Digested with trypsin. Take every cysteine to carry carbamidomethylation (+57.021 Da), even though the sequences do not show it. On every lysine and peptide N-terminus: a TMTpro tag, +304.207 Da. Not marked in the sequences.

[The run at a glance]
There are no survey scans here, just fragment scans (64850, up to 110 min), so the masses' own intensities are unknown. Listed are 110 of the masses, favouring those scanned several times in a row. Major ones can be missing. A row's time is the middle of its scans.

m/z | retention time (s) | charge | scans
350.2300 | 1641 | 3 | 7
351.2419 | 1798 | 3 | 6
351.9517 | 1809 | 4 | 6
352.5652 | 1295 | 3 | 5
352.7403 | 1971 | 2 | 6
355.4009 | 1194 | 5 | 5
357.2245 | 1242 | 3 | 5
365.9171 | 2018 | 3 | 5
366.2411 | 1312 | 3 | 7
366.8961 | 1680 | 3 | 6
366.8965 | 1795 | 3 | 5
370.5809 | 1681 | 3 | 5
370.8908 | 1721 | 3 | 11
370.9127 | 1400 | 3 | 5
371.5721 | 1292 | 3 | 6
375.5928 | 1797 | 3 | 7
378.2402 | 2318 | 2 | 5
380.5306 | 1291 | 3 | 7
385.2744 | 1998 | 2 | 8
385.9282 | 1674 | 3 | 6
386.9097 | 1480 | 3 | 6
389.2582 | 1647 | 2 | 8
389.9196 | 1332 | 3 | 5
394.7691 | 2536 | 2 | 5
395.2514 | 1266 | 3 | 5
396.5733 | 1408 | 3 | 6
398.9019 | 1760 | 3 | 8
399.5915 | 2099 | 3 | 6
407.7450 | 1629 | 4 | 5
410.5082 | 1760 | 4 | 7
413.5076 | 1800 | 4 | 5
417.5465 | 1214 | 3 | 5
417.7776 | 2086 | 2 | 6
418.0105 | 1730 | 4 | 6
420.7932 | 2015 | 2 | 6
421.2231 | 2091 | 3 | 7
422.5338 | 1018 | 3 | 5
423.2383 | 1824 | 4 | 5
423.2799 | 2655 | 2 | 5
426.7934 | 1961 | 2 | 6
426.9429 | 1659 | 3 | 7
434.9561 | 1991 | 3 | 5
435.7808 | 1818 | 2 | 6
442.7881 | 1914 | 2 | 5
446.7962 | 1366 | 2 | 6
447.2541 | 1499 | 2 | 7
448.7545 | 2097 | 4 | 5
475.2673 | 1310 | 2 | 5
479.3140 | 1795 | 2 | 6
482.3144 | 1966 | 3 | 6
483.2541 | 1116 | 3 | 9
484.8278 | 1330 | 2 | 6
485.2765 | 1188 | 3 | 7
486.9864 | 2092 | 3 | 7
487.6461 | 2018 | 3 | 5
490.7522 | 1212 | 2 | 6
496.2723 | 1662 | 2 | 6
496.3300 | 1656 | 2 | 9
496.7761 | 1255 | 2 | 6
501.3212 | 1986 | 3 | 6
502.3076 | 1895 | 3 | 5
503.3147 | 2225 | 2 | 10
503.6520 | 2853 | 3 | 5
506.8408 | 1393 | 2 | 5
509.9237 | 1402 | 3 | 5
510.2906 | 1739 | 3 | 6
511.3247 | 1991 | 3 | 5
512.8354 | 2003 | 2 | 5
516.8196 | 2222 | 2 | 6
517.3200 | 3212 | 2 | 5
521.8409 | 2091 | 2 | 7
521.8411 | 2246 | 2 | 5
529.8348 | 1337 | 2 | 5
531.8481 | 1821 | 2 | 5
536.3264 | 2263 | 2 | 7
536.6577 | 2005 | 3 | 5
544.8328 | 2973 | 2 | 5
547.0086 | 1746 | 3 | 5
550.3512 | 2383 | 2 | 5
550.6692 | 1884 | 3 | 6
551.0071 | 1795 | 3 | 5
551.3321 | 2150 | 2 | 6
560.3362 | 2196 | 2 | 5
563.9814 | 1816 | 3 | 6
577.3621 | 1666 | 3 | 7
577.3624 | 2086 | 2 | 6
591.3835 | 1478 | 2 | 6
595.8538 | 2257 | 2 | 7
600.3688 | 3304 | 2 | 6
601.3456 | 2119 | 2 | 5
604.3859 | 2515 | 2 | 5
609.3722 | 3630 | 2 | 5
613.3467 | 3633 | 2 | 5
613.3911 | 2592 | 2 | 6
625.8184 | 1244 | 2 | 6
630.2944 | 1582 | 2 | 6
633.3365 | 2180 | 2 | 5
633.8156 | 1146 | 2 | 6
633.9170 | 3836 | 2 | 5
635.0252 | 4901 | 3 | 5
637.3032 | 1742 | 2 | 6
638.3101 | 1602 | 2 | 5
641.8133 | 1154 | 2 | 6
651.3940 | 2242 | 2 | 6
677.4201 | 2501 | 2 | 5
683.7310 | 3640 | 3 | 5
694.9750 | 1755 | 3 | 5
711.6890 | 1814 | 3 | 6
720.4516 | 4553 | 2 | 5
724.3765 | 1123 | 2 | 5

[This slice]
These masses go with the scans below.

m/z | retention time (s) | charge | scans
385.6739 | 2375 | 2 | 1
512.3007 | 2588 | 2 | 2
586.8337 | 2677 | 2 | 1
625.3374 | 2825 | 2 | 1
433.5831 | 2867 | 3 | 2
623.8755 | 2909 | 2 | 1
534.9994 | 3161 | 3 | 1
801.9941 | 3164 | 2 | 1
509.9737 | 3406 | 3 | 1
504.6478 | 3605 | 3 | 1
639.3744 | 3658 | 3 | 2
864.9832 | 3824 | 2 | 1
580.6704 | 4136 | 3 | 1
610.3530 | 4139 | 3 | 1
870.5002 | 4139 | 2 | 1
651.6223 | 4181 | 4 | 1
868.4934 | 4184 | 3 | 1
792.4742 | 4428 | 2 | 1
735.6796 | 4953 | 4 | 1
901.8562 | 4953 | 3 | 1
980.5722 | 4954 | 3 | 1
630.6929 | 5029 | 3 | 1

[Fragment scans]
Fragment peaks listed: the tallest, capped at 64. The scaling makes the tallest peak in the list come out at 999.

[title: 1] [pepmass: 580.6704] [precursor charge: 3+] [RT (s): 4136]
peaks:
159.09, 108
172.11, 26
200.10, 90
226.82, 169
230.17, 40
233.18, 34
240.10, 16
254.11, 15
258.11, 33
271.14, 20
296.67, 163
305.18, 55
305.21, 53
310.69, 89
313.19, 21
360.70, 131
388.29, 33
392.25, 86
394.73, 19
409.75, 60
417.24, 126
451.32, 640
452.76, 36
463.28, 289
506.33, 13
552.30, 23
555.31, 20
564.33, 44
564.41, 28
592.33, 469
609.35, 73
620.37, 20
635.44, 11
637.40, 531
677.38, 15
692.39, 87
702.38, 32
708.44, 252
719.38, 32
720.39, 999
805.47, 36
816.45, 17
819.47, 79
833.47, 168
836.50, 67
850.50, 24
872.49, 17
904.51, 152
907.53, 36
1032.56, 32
Proposed peptide: SAEQLAQAWK
Match confidence: 99%
Assignments: 720.39 (b4), 451.32 (y1), 637.40 (y2), 592.33 (b3), 463.28 (b2), 708.44 (y3), 833.47 (b5), 904.51 (b6), 159.09 (imm. W), 200.10 (internal AQ), 310.69 (y2-NH3++), 692.39 (a4), 392.25 (b1), 819.47 (y4-NH3), 836.50 (y4), 305.21 (whole tag), 564.33 (a3), 805.47 (a5), 907.53 (y5), 258.11 (internal EQ), 702.38 (b4-H2O), 1032.56 (b7), 172.11 (internal AQ-CO), 313.19 (internal QLA), 271.14 (internal AQA), 620.37 (y2-NH3), 816.45 (b5-NH3), 240.10 (internal EQ-H2O)

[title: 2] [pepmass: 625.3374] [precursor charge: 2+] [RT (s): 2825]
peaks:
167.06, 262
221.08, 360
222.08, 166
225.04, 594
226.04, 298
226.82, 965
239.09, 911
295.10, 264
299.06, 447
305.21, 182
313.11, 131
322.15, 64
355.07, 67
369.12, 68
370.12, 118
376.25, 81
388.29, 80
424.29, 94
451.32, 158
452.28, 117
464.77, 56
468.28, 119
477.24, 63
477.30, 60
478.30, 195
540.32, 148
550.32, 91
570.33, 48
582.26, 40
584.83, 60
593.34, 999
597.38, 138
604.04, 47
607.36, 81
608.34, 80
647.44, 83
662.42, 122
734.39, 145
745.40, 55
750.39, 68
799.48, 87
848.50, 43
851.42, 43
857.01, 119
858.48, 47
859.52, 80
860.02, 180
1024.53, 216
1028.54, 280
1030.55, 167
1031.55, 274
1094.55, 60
Proposed peptide: FPLHEM(ox)R
Match confidence: 90%
Assignments: 593.34 (p-CH4SO++), 305.21 (whole tag), 734.39 (y6-CH4SO), 662.42 (b3), 452.28 (b1), 424.29 (a1), 799.48 (b4), 322.15 (y2), 464.77 (b5++)

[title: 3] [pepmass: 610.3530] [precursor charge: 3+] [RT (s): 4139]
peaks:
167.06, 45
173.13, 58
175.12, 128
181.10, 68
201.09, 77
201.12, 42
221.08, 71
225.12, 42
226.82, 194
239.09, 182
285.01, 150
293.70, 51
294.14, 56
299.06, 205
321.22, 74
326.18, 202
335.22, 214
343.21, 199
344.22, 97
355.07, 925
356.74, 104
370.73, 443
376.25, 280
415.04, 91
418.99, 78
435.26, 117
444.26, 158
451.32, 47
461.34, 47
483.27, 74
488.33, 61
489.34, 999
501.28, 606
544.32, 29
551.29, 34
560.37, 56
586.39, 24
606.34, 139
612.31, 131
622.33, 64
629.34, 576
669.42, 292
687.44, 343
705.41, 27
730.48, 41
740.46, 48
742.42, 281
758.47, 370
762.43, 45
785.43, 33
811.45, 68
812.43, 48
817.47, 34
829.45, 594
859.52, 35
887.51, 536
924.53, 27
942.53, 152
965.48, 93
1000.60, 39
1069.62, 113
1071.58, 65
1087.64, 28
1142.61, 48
Proposed peptide: ALPTAELSLQGTPAR
Match confidence: 99%
Assignments: 489.34 (b2), 501.28 (y5), 829.45 (y8), 629.34 (y6), 887.51 (b6), 758.47 (b5), 687.44 (b4), 669.42 (b4-H2O), 742.42 (y7), 376.25 (b1), 326.18 (y3-NH3), 343.21 (y3), 444.26 (y4), 942.53 (y9), 612.31 (y6-NH3), 175.12 (y1), 1069.62 (b8-H2O), 201.09 (internal AE), 483.27 (y5-H2O), 811.45 (y8-H2O), 1071.58 (y10), 622.33 (y12++), 173.13 (internal LS-CO), 812.43 (y8-NH3), 1142.61 (y11), 740.46 (b5-H2O), 461.34 (a2), 201.12 (internal LS), 730.48 (a5), 1000.60 (b7), 859.52 (a6), 1087.64 (b8), 924.53 (y9-H2O), 586.39 (b3)

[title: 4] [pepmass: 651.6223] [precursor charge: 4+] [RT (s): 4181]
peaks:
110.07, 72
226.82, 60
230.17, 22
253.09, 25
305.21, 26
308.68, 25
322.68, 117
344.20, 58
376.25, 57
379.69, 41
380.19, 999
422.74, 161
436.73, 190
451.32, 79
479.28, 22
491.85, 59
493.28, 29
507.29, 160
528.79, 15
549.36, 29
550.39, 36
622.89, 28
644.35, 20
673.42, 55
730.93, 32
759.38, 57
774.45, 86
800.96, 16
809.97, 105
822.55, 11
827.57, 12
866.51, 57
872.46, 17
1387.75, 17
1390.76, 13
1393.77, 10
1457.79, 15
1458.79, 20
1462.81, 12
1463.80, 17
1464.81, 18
Proposed peptide: AMHDIIASDTFDKVK
Match confidence: 99%
Assignments: 380.19 (b4++), 436.73 (b5++), 507.29 (b2), 322.68 (b3++), 809.97 (y9++), 774.45 (y8++), 451.32 (y1), 110.07 (imm. H), 491.85 (y3++), 866.51 (y10++), 759.38 (b4), 376.25 (b1), 673.42 (y6++), 550.39 (y2), 730.93 (y7++), 493.28 (b6++), 549.36 (y4++), 622.89 (y5++), 305.21 (whole tag), 253.09 (internal HD), 644.35 (b3), 872.46 (b5), 800.96 (y9-H2O++), 528.79 (b7++)

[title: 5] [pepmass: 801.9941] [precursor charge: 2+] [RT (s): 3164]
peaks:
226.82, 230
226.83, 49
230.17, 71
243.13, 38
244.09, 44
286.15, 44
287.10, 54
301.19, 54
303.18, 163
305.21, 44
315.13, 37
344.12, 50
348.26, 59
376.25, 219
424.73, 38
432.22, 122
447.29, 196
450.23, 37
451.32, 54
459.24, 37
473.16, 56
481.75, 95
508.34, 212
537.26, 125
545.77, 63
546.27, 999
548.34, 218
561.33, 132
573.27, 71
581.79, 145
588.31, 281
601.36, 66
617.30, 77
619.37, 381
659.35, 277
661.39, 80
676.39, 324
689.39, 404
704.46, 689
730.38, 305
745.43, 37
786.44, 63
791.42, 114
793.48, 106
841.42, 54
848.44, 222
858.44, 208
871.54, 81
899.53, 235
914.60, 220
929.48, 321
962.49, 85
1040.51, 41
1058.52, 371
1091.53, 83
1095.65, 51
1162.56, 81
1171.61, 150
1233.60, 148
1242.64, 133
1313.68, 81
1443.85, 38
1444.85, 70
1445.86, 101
Proposed peptide: AANQPIPVGK
Match confidence: 99%
Assignments: 704.46 (y4), 689.39 (b4), 899.53 (b6), 914.60 (y6), 376.25 (b1), 508.34 (y2), 447.29 (b2), 561.33 (b3), 793.48 (p-NH3++), 871.54 (a6), 661.39 (a4), 786.44 (b5), 348.26 (a1), 451.32 (y1), 1095.65 (b8), 305.21 (whole tag)

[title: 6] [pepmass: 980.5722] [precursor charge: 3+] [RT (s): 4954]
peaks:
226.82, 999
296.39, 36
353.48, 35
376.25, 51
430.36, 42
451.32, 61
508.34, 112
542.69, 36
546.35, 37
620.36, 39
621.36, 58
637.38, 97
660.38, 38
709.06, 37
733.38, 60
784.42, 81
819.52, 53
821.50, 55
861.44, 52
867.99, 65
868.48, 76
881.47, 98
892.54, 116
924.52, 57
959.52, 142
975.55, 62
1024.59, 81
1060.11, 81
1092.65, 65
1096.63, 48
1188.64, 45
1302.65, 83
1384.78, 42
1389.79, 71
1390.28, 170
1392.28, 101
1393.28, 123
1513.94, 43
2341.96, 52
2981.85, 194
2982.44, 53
Proposed peptide: GNEQQVNLDKLTVAALEGK
Match confidence: 99%
Assignments: 892.54 (y6), 508.34 (y2), 637.38 (y3), 1302.65 (b9), 1060.11 (b14++), 1024.59 (b13++), 867.99 (b10++), 1092.65 (y8), 451.32 (y1), 733.38 (b4), 924.52 (b11++), 821.50 (y5), 819.52 (y10++), 861.44 (b5), 620.36 (y3-NH3)

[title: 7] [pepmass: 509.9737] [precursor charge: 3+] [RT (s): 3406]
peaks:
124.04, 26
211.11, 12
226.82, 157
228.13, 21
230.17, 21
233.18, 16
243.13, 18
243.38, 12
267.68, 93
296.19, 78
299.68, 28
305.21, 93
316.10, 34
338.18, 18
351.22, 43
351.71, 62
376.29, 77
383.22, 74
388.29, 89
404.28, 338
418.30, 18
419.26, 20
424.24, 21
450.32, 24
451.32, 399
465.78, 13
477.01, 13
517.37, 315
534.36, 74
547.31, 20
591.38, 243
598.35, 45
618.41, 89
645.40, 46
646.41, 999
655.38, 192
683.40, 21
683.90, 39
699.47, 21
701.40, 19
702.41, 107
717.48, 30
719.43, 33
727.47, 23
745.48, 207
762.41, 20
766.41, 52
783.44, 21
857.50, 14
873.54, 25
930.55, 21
Proposed peptide: VLEVQGM(ox)K
Match confidence: 99%
Assignments: 646.41 (b3), 451.32 (y1), 404.28 (b1), 517.37 (b2), 591.38 (y3-CH4SO), 745.48 (b4), 655.38 (y3), 305.21 (whole tag), 267.68 (y2-CH4SO++), 618.41 (a3), 376.29 (a1), 534.36 (y2-CH4SO), 766.41 (y4-NH3), 598.35 (y2), 719.43 (y4-CH4SO), 717.48 (a4), 299.68 (y2++), 873.54 (b5), 727.47 (b4-H2O), 228.13 (internal VQ), 783.44 (y4), 930.55 (b6), 243.13 (internal LE)

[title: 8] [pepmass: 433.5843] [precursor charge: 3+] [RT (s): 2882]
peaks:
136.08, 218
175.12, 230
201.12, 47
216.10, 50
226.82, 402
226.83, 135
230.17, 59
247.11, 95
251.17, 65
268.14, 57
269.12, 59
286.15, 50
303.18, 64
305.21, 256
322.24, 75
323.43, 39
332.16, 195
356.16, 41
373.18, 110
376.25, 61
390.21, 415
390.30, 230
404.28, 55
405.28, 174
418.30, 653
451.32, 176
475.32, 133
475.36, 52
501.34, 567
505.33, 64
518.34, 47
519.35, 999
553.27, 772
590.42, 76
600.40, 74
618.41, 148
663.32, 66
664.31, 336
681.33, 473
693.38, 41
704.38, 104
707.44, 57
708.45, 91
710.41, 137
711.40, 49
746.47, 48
Proposed peptide: ITVQYSQR
Match confidence: 99%
Assignments: 519.35 (b2), 553.27 (y4), 418.30 (b1), 501.34 (b2-H2O), 681.33 (y5), 390.21 (y3), 664.31 (y5-NH3), 305.21 (whole tag), 390.30 (a1), 175.12 (y1), 136.08 (imm. Y), 332.16 (y5-H2O++), 618.41 (b3), 373.18 (y3-NH3), 590.42 (a3), 600.40 (b3-H2O), 663.32 (y5-H2O), 303.18 (y2), 216.10 (internal SQ), 286.15 (y2-NH3), 746.47 (b4), 201.12 (internal TV)

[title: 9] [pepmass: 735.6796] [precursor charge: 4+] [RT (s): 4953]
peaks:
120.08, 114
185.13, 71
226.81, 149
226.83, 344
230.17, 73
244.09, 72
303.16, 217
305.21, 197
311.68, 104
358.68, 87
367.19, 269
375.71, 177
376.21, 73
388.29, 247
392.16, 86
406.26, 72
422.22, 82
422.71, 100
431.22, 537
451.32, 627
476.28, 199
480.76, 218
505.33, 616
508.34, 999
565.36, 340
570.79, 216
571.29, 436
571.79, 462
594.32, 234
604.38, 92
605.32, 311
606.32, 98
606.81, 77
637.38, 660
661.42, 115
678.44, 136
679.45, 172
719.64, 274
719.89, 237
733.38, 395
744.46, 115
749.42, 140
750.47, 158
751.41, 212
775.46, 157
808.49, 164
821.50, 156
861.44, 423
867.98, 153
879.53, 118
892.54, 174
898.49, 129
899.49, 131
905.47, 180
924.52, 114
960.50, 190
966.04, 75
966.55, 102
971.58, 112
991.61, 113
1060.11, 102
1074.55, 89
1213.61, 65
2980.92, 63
Same neutral mass as scan 6, in a different charge state and at about the same time. The peaks in common include scan 6's b10++, b11++, b14++, y1, y2, y3, y5 and y6.
Proposed peptide: GNEQQVNLDKLTVAALEGK
Match confidence: 99%
Assignments: 508.34 (y2), 637.38 (y3), 451.32 (y1), 861.44 (b5), 733.38 (b4), 605.32 (b3), 476.28 (b2), 305.21 (whole tag), 960.50 (b6), 892.54 (y6), 750.47 (y4), 775.46 (internal NLDK), 821.50 (y5), 867.98 (b10++), 661.42 (internal LDK), 924.52 (b11++), 991.61 (y7), 1060.11 (b14++), 966.55 (b12-H2O++ iso1), 1074.55 (b7), 966.04 (b12-H2O++)

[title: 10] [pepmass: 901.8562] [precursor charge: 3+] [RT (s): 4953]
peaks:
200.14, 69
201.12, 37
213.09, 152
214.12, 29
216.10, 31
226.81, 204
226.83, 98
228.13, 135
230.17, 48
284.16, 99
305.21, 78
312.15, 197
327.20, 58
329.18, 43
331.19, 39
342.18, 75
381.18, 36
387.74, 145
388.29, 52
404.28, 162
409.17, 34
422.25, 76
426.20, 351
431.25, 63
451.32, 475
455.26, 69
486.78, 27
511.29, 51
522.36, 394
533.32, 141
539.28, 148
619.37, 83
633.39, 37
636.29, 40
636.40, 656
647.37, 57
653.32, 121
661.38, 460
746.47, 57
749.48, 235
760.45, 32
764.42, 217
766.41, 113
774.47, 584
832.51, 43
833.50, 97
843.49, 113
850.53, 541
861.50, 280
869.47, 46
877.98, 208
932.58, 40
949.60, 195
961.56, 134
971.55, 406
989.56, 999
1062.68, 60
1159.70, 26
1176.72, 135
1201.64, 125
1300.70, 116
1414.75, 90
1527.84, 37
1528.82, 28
Proposed peptide: VEQISQPDVNINLVTLNAK
Match confidence: 99%
Assignments: 989.56 (b6), 636.40 (y3), 774.47 (b4), 850.53 (y5), 451.32 (y1), 661.38 (b3), 971.55 (b6-H2O), 522.36 (y2), 426.20 (internal PDVN), 861.50 (b5), 749.48 (y4), 312.15 (internal PDV), 949.60 (y6), 404.28 (b1), 213.09 (internal PD), 539.28 (internal PDVNI), 533.32 (b2), 1176.72 (y8), 228.13 (internal NI), 961.56 (a6), 1201.64 (b8), 653.32 (internal PDVNIN), 1300.70 (b9), 843.49 (b5-H2O), 833.50 (y5-NH3), 1414.75 (b10), 619.37 (y3-NH3), 305.21 (whole tag), 342.18 (internal NIN), 455.26 (internal NINL), 200.14 (internal NI-CO), 1062.68 (y7), 327.20 (internal VNI), 746.47 (a4), 329.18 (internal QIS), 832.51 (y5-H2O), 932.58 (y6-NH3), 633.39 (a3), 201.12 (internal IS), 1527.84 (b11), 216.10 (internal SQ), 214.12 (internal VN), 1159.70 (y8-NH3)

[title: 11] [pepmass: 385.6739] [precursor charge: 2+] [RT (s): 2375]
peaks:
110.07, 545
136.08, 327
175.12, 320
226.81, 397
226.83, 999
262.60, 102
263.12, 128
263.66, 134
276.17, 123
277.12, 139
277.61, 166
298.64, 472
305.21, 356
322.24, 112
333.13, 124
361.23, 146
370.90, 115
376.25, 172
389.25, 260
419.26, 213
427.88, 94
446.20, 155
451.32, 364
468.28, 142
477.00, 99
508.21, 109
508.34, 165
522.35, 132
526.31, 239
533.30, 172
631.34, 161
Proposed peptide: no confident match

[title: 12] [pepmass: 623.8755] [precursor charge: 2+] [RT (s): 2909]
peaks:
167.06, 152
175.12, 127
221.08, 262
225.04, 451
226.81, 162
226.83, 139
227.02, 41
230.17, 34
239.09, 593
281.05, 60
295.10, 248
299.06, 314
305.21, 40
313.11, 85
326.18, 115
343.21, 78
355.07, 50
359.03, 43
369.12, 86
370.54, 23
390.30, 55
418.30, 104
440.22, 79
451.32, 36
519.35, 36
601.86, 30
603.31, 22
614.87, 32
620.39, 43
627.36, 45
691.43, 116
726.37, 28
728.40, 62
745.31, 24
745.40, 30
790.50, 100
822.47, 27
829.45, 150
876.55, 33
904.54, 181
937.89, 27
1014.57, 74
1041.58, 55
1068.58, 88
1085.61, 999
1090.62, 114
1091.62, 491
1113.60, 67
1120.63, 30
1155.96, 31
Proposed peptide: LTTAVNPAR
Match confidence: 99%
Assignments: 904.54 (b6), 829.45 (y8), 175.12 (y1), 691.43 (b4), 326.18 (y3-NH3), 418.30 (b1), 790.50 (b5), 440.22 (y4-NH3), 343.21 (y3), 728.40 (y7), 390.30 (a1), 627.36 (y6), 620.39 (b3), 305.21 (whole tag), 519.35 (b2), 876.55 (a6), 614.87 (p-H2O++)

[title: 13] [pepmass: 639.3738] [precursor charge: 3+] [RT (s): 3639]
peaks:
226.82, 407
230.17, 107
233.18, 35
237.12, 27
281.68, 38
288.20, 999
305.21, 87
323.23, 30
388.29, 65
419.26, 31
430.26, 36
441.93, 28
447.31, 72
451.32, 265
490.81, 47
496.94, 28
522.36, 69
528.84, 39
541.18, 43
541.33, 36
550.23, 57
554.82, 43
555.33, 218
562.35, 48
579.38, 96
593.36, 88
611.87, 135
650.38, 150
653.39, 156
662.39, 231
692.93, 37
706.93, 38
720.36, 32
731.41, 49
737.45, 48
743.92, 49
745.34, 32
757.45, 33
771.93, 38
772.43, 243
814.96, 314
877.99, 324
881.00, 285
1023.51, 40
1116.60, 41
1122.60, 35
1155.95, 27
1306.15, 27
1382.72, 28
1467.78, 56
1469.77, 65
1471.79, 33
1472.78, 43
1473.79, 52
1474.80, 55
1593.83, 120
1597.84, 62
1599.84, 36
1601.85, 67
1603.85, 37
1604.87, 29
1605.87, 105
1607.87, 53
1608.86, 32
Proposed peptide: GKVYENLTDIR
Match confidence: 99%
Assignments: 288.20 (y2), 814.96 (b9++), 650.38 (b6++), 593.36 (b5++), 305.21 (whole tag), 447.31 (b3++), 731.41 (y6), 1023.51 (y8), 528.84 (b4++), 706.93 (b7++), 757.45 (b8++)

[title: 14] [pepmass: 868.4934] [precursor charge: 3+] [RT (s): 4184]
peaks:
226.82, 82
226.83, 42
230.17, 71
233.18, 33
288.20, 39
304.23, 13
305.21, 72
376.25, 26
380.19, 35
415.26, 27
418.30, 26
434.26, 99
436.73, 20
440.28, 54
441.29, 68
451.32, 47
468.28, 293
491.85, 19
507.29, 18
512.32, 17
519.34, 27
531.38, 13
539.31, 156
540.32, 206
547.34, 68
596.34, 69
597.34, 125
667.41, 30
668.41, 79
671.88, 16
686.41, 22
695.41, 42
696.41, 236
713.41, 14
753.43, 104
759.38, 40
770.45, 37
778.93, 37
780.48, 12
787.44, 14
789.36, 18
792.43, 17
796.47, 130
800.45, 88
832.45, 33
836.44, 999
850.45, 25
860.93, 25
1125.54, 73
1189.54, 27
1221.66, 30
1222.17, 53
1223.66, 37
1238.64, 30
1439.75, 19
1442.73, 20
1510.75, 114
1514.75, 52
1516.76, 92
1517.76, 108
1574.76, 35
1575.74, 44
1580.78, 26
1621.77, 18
Same neutral mass as scan 4, in a different charge state and at about the same time. Shared peaks include scan 4's b1, b2, b4, b4++, b5++, y1 and y3++.
Proposed peptide: AMHDIIASDTFDKVK
Match confidence: 90%
Assignments: 305.21 (whole tag), 451.32 (y1), 759.38 (b4), 380.19 (b4++), 376.25 (b1), 436.73 (b5++), 491.85 (y3++), 507.29 (b2), 1621.77 (b12)

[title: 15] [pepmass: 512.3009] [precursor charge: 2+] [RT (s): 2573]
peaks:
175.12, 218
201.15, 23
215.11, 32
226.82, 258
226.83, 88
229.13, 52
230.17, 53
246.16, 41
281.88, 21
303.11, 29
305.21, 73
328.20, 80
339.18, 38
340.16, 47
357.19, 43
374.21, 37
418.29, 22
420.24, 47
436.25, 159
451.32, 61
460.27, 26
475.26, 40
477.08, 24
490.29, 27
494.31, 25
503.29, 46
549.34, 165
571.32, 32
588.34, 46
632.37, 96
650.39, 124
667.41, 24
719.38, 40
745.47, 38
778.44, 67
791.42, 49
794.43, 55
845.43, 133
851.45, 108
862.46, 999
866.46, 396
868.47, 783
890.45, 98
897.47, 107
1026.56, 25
Proposed peptide: LMTAGAR
Match confidence: 45%
Close rivals: anything else, 55%
Assignments: 175.12 (y1), 549.34 (b2), 650.39 (b3), 632.37 (b3-H2O), 305.21 (whole tag), 778.44 (b5), 229.13 (y2-NH3), 503.29 (p-H2O++), 357.19 (y4-NH3), 246.16 (y2), 475.26 (y5), 374.21 (y4), 418.29 (b1)

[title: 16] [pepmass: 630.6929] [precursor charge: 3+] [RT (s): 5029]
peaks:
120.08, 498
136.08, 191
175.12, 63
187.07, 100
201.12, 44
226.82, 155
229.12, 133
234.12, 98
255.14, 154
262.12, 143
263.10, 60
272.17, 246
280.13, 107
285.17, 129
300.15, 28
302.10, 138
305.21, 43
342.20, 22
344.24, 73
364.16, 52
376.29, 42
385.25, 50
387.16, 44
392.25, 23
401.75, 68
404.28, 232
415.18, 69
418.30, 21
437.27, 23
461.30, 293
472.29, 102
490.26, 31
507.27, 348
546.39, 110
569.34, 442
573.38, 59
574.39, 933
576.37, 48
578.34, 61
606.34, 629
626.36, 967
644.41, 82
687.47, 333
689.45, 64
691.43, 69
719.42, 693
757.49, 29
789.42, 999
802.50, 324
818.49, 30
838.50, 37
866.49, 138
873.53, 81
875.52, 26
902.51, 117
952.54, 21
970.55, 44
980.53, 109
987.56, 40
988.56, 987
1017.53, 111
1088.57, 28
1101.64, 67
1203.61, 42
Proposed peptide: VGLLDADIYGPSIPR
Match confidence: 99%
Assignments: 789.42 (y7), 988.56 (b7), 626.36 (y6), 574.39 (b3), 569.34 (y5), 687.47 (b4), 802.50 (b5), 461.30 (b2), 272.17 (y2), 404.28 (b1), 136.08 (imm. Y), 255.14 (y2-NH3), 302.10 (internal DAD), 229.12 (internal LD), 285.17 (y5++), 902.51 (y8), 1017.53 (y9), 546.39 (a3), 472.29 (y4), 187.07 (internal DA), 873.53 (b6), 415.18 (internal LDAD), 1101.64 (b8), 175.12 (y1), 385.25 (y3), 201.12 (internal SI), 970.55 (b7-H2O), 305.21 (whole tag), 1203.61 (y11), 376.29 (a1), 300.15 (internal LDA), 1088.57 (y10), 342.20 (internal LLD)
Probable second peptide in the scan: LTGLEGEQLGIVSLR (3+, m/z 630.37): 576.37 (b3), 644.41 (y6), 689.45 (b4), 757.49 (y7), 818.49 (b5), 875.52 (b6)

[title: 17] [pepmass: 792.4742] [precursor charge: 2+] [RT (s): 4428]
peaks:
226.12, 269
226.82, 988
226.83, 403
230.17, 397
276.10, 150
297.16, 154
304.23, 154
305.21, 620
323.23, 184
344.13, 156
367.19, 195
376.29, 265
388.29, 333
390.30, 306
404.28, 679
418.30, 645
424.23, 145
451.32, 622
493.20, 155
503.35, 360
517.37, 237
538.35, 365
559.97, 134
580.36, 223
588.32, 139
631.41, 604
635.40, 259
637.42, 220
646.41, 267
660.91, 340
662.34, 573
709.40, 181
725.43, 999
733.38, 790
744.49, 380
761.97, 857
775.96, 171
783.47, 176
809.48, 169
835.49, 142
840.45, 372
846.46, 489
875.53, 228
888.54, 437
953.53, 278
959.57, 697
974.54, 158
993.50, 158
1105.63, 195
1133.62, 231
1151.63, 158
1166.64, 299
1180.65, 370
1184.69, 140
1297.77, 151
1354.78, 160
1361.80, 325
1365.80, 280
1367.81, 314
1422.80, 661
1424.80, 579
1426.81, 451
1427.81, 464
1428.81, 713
Proposed peptide: VVQLMEEK
Match confidence: 90%
Assignments: 404.28 (b1), 451.32 (y1), 305.21 (whole tag), 631.41 (b3), 744.49 (b4), 840.45 (y4), 1180.65 (y7), 503.35 (b2), 953.53 (y5), 376.29 (a1), 1133.62 (b7), 875.53 (b5), 580.36 (y2), 709.40 (y3)

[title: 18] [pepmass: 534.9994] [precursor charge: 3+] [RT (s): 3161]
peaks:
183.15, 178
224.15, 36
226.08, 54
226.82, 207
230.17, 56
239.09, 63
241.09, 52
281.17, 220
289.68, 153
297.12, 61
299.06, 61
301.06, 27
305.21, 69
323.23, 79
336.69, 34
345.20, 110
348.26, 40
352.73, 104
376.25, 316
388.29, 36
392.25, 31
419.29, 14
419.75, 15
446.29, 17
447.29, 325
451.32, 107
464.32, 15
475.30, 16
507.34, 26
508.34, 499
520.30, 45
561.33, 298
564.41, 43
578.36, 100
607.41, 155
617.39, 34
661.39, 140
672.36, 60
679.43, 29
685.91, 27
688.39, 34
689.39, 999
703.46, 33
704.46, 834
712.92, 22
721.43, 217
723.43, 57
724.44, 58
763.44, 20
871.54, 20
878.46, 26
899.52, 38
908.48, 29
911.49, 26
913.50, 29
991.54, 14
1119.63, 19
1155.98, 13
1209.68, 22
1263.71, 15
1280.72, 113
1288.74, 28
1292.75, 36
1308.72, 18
The same neutral mass as scan 5, at another charge and at about the same time. Recurring here: that scan's b1, b2, b3, b4, b6, y1, y2 and y4.
Proposed peptide: AANQPIPVGK
Match confidence: 99%
Assignments: 689.39 (b4), 704.46 (y4), 508.34 (y2), 447.29 (b2), 376.25 (b1), 561.33 (b3), 607.41 (y3), 661.39 (a4), 451.32 (y1), 352.73 (y4++), 305.21 (whole tag), 672.36 (b4-NH3), 348.26 (a1), 899.52 (b6), 419.29 (a2)

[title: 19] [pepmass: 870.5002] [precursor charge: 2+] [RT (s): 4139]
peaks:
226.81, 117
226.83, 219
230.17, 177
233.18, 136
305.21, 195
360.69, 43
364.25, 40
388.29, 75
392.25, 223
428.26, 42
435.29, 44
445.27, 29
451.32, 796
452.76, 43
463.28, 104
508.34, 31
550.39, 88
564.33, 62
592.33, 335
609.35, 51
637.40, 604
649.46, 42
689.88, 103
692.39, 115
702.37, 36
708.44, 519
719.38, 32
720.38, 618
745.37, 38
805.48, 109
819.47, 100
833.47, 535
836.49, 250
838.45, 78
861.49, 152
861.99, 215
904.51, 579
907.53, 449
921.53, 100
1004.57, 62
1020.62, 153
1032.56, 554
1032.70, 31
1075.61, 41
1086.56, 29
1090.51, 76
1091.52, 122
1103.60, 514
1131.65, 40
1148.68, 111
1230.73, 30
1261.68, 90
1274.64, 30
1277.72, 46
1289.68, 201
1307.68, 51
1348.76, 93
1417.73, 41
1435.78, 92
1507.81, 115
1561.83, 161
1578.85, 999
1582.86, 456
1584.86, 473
The same neutral mass as scan 1, in a different charge state and at about the same time. The peaks in common include scan 1's b5, b6, b7, y1, y2, y3, y4 and y5.
Proposed peptide: SAEQLAQAWK
Match confidence: 99%
Assignments: 451.32 (y1), 720.38 (b4), 637.40 (y2), 904.51 (b6), 1032.56 (b7), 833.47 (b5), 708.44 (y3), 1103.60 (b8), 907.53 (y5), 592.33 (b3), 836.49 (y4), 392.25 (b1), 861.99 (p-NH3++), 1289.68 (b9), 305.21 (whole tag), 1020.62 (y6), 861.49 (p-H2O++), 692.39 (a4), 1148.68 (y7), 805.48 (a5), 463.28 (b2), 819.47 (y4-NH3), 1348.76 (y9), 1004.57 (a7), 564.33 (a3), 1277.72 (y8), 435.29 (a2), 1075.61 (a8), 364.25 (a1), 1131.65 (y7-NH3), 702.37 (b4-H2O), 445.27 (b2-H2O)

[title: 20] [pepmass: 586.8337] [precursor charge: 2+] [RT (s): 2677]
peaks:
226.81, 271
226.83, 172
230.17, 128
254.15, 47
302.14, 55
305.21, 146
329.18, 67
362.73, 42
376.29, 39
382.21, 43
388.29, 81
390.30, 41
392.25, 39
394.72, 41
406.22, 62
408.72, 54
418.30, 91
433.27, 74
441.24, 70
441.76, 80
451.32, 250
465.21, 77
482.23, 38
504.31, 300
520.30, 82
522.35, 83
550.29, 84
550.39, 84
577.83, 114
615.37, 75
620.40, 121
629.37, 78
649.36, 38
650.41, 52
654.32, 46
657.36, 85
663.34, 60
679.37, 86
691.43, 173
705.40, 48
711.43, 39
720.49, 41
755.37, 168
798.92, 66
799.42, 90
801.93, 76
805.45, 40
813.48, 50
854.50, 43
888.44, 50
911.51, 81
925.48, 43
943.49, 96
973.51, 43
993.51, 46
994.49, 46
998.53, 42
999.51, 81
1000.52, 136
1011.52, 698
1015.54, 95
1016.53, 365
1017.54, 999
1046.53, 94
Proposed peptide: LTTAYGSR
Match confidence: 99%
Assignments: 691.43 (b4), 755.37 (y7), 305.21 (whole tag), 620.40 (b3), 577.83 (p-H2O++), 418.30 (b1), 911.51 (b6), 465.21 (y4-NH3), 302.14 (y3-NH3), 654.32 (y6), 854.50 (b5), 998.53 (b7), 390.30 (a1), 482.23 (y4)

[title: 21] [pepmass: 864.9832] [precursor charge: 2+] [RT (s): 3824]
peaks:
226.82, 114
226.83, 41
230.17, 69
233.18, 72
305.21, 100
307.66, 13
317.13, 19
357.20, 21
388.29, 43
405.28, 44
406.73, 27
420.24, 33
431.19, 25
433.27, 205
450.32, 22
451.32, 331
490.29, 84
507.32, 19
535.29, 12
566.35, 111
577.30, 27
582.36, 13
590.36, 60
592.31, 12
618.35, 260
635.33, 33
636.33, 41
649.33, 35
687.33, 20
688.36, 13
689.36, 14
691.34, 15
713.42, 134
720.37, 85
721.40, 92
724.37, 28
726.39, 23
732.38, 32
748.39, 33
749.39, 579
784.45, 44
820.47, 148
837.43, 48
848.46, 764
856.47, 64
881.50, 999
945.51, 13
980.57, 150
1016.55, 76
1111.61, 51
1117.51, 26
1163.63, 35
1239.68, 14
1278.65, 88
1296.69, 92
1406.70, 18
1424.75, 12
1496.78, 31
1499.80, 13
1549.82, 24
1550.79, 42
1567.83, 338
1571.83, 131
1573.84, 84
Proposed peptide: QGQMVPAFDK
Match confidence: 99%
Assignments: 881.50 (y5), 848.46 (b5), 749.39 (b4), 451.32 (y1), 618.35 (b3), 433.27 (b1), 980.57 (y6), 820.47 (a5), 713.42 (y3), 566.35 (y2), 305.21 (whole tag), 1296.69 (y9), 1278.65 (b9), 490.29 (b2), 1016.55 (b7), 856.47 (p-NH3++), 590.36 (a3), 1111.61 (y7), 405.28 (a1), 784.45 (y4), 1163.63 (b8), 431.19 (internal PAFD), 317.13 (internal GQM), 1239.68 (y8), 945.51 (b6)

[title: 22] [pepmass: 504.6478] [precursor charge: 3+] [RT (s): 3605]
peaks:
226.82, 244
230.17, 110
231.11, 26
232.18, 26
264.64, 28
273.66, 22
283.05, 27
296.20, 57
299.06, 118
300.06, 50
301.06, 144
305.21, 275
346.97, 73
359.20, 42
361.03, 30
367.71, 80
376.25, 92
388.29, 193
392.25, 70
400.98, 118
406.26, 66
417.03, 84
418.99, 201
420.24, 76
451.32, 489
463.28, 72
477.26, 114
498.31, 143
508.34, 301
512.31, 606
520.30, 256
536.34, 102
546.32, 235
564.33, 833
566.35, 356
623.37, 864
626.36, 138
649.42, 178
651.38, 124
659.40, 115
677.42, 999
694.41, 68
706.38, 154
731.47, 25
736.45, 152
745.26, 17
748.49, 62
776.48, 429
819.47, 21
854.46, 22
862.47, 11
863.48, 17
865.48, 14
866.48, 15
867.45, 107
Proposed peptide: TGTIVIGDK
Match confidence: 99%
Assignments: 677.42 (b4), 623.37 (y3), 564.33 (b3), 451.32 (y1), 776.48 (b5), 566.35 (y2), 305.21 (whole tag), 546.32 (b3-H2O), 649.42 (a4), 736.45 (y4), 659.40 (b4-H2O), 536.34 (a3), 463.28 (b2), 406.26 (b1), 748.49 (a5)

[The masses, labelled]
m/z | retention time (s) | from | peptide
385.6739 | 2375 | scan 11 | unknown
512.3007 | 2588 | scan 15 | LMTAGAR (only a guess)
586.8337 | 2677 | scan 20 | LTTAYGSR
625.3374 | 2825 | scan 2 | FPLHEM(ox)R
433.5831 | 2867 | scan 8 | ITVQYSQR
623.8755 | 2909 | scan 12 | LTTAVNPAR
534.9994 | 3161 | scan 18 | AANQPIPVGK
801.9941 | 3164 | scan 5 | AANQPIPVGK
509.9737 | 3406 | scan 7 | VLEVQGM(ox)K
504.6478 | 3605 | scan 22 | TGTIVIGDK
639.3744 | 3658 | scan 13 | GKVYENLTDIR
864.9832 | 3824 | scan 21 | QGQMVPAFDK
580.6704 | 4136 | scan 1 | SAEQLAQAWK
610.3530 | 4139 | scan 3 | ALPTAELSLQGTPAR
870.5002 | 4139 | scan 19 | SAEQLAQAWK
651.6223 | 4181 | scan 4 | AMHDIIASDTFDKVK
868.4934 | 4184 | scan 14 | AMHDIIASDTFDKVK
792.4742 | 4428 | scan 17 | VVQLMEEK
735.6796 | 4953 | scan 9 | GNEQQVNLDKLTVAALEGK
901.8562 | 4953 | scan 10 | VEQISQPDVNINLVTLNAK
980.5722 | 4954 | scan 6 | GNEQQVNLDKLTVAALEGK
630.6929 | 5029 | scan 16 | VGLLDADIYGPSIPR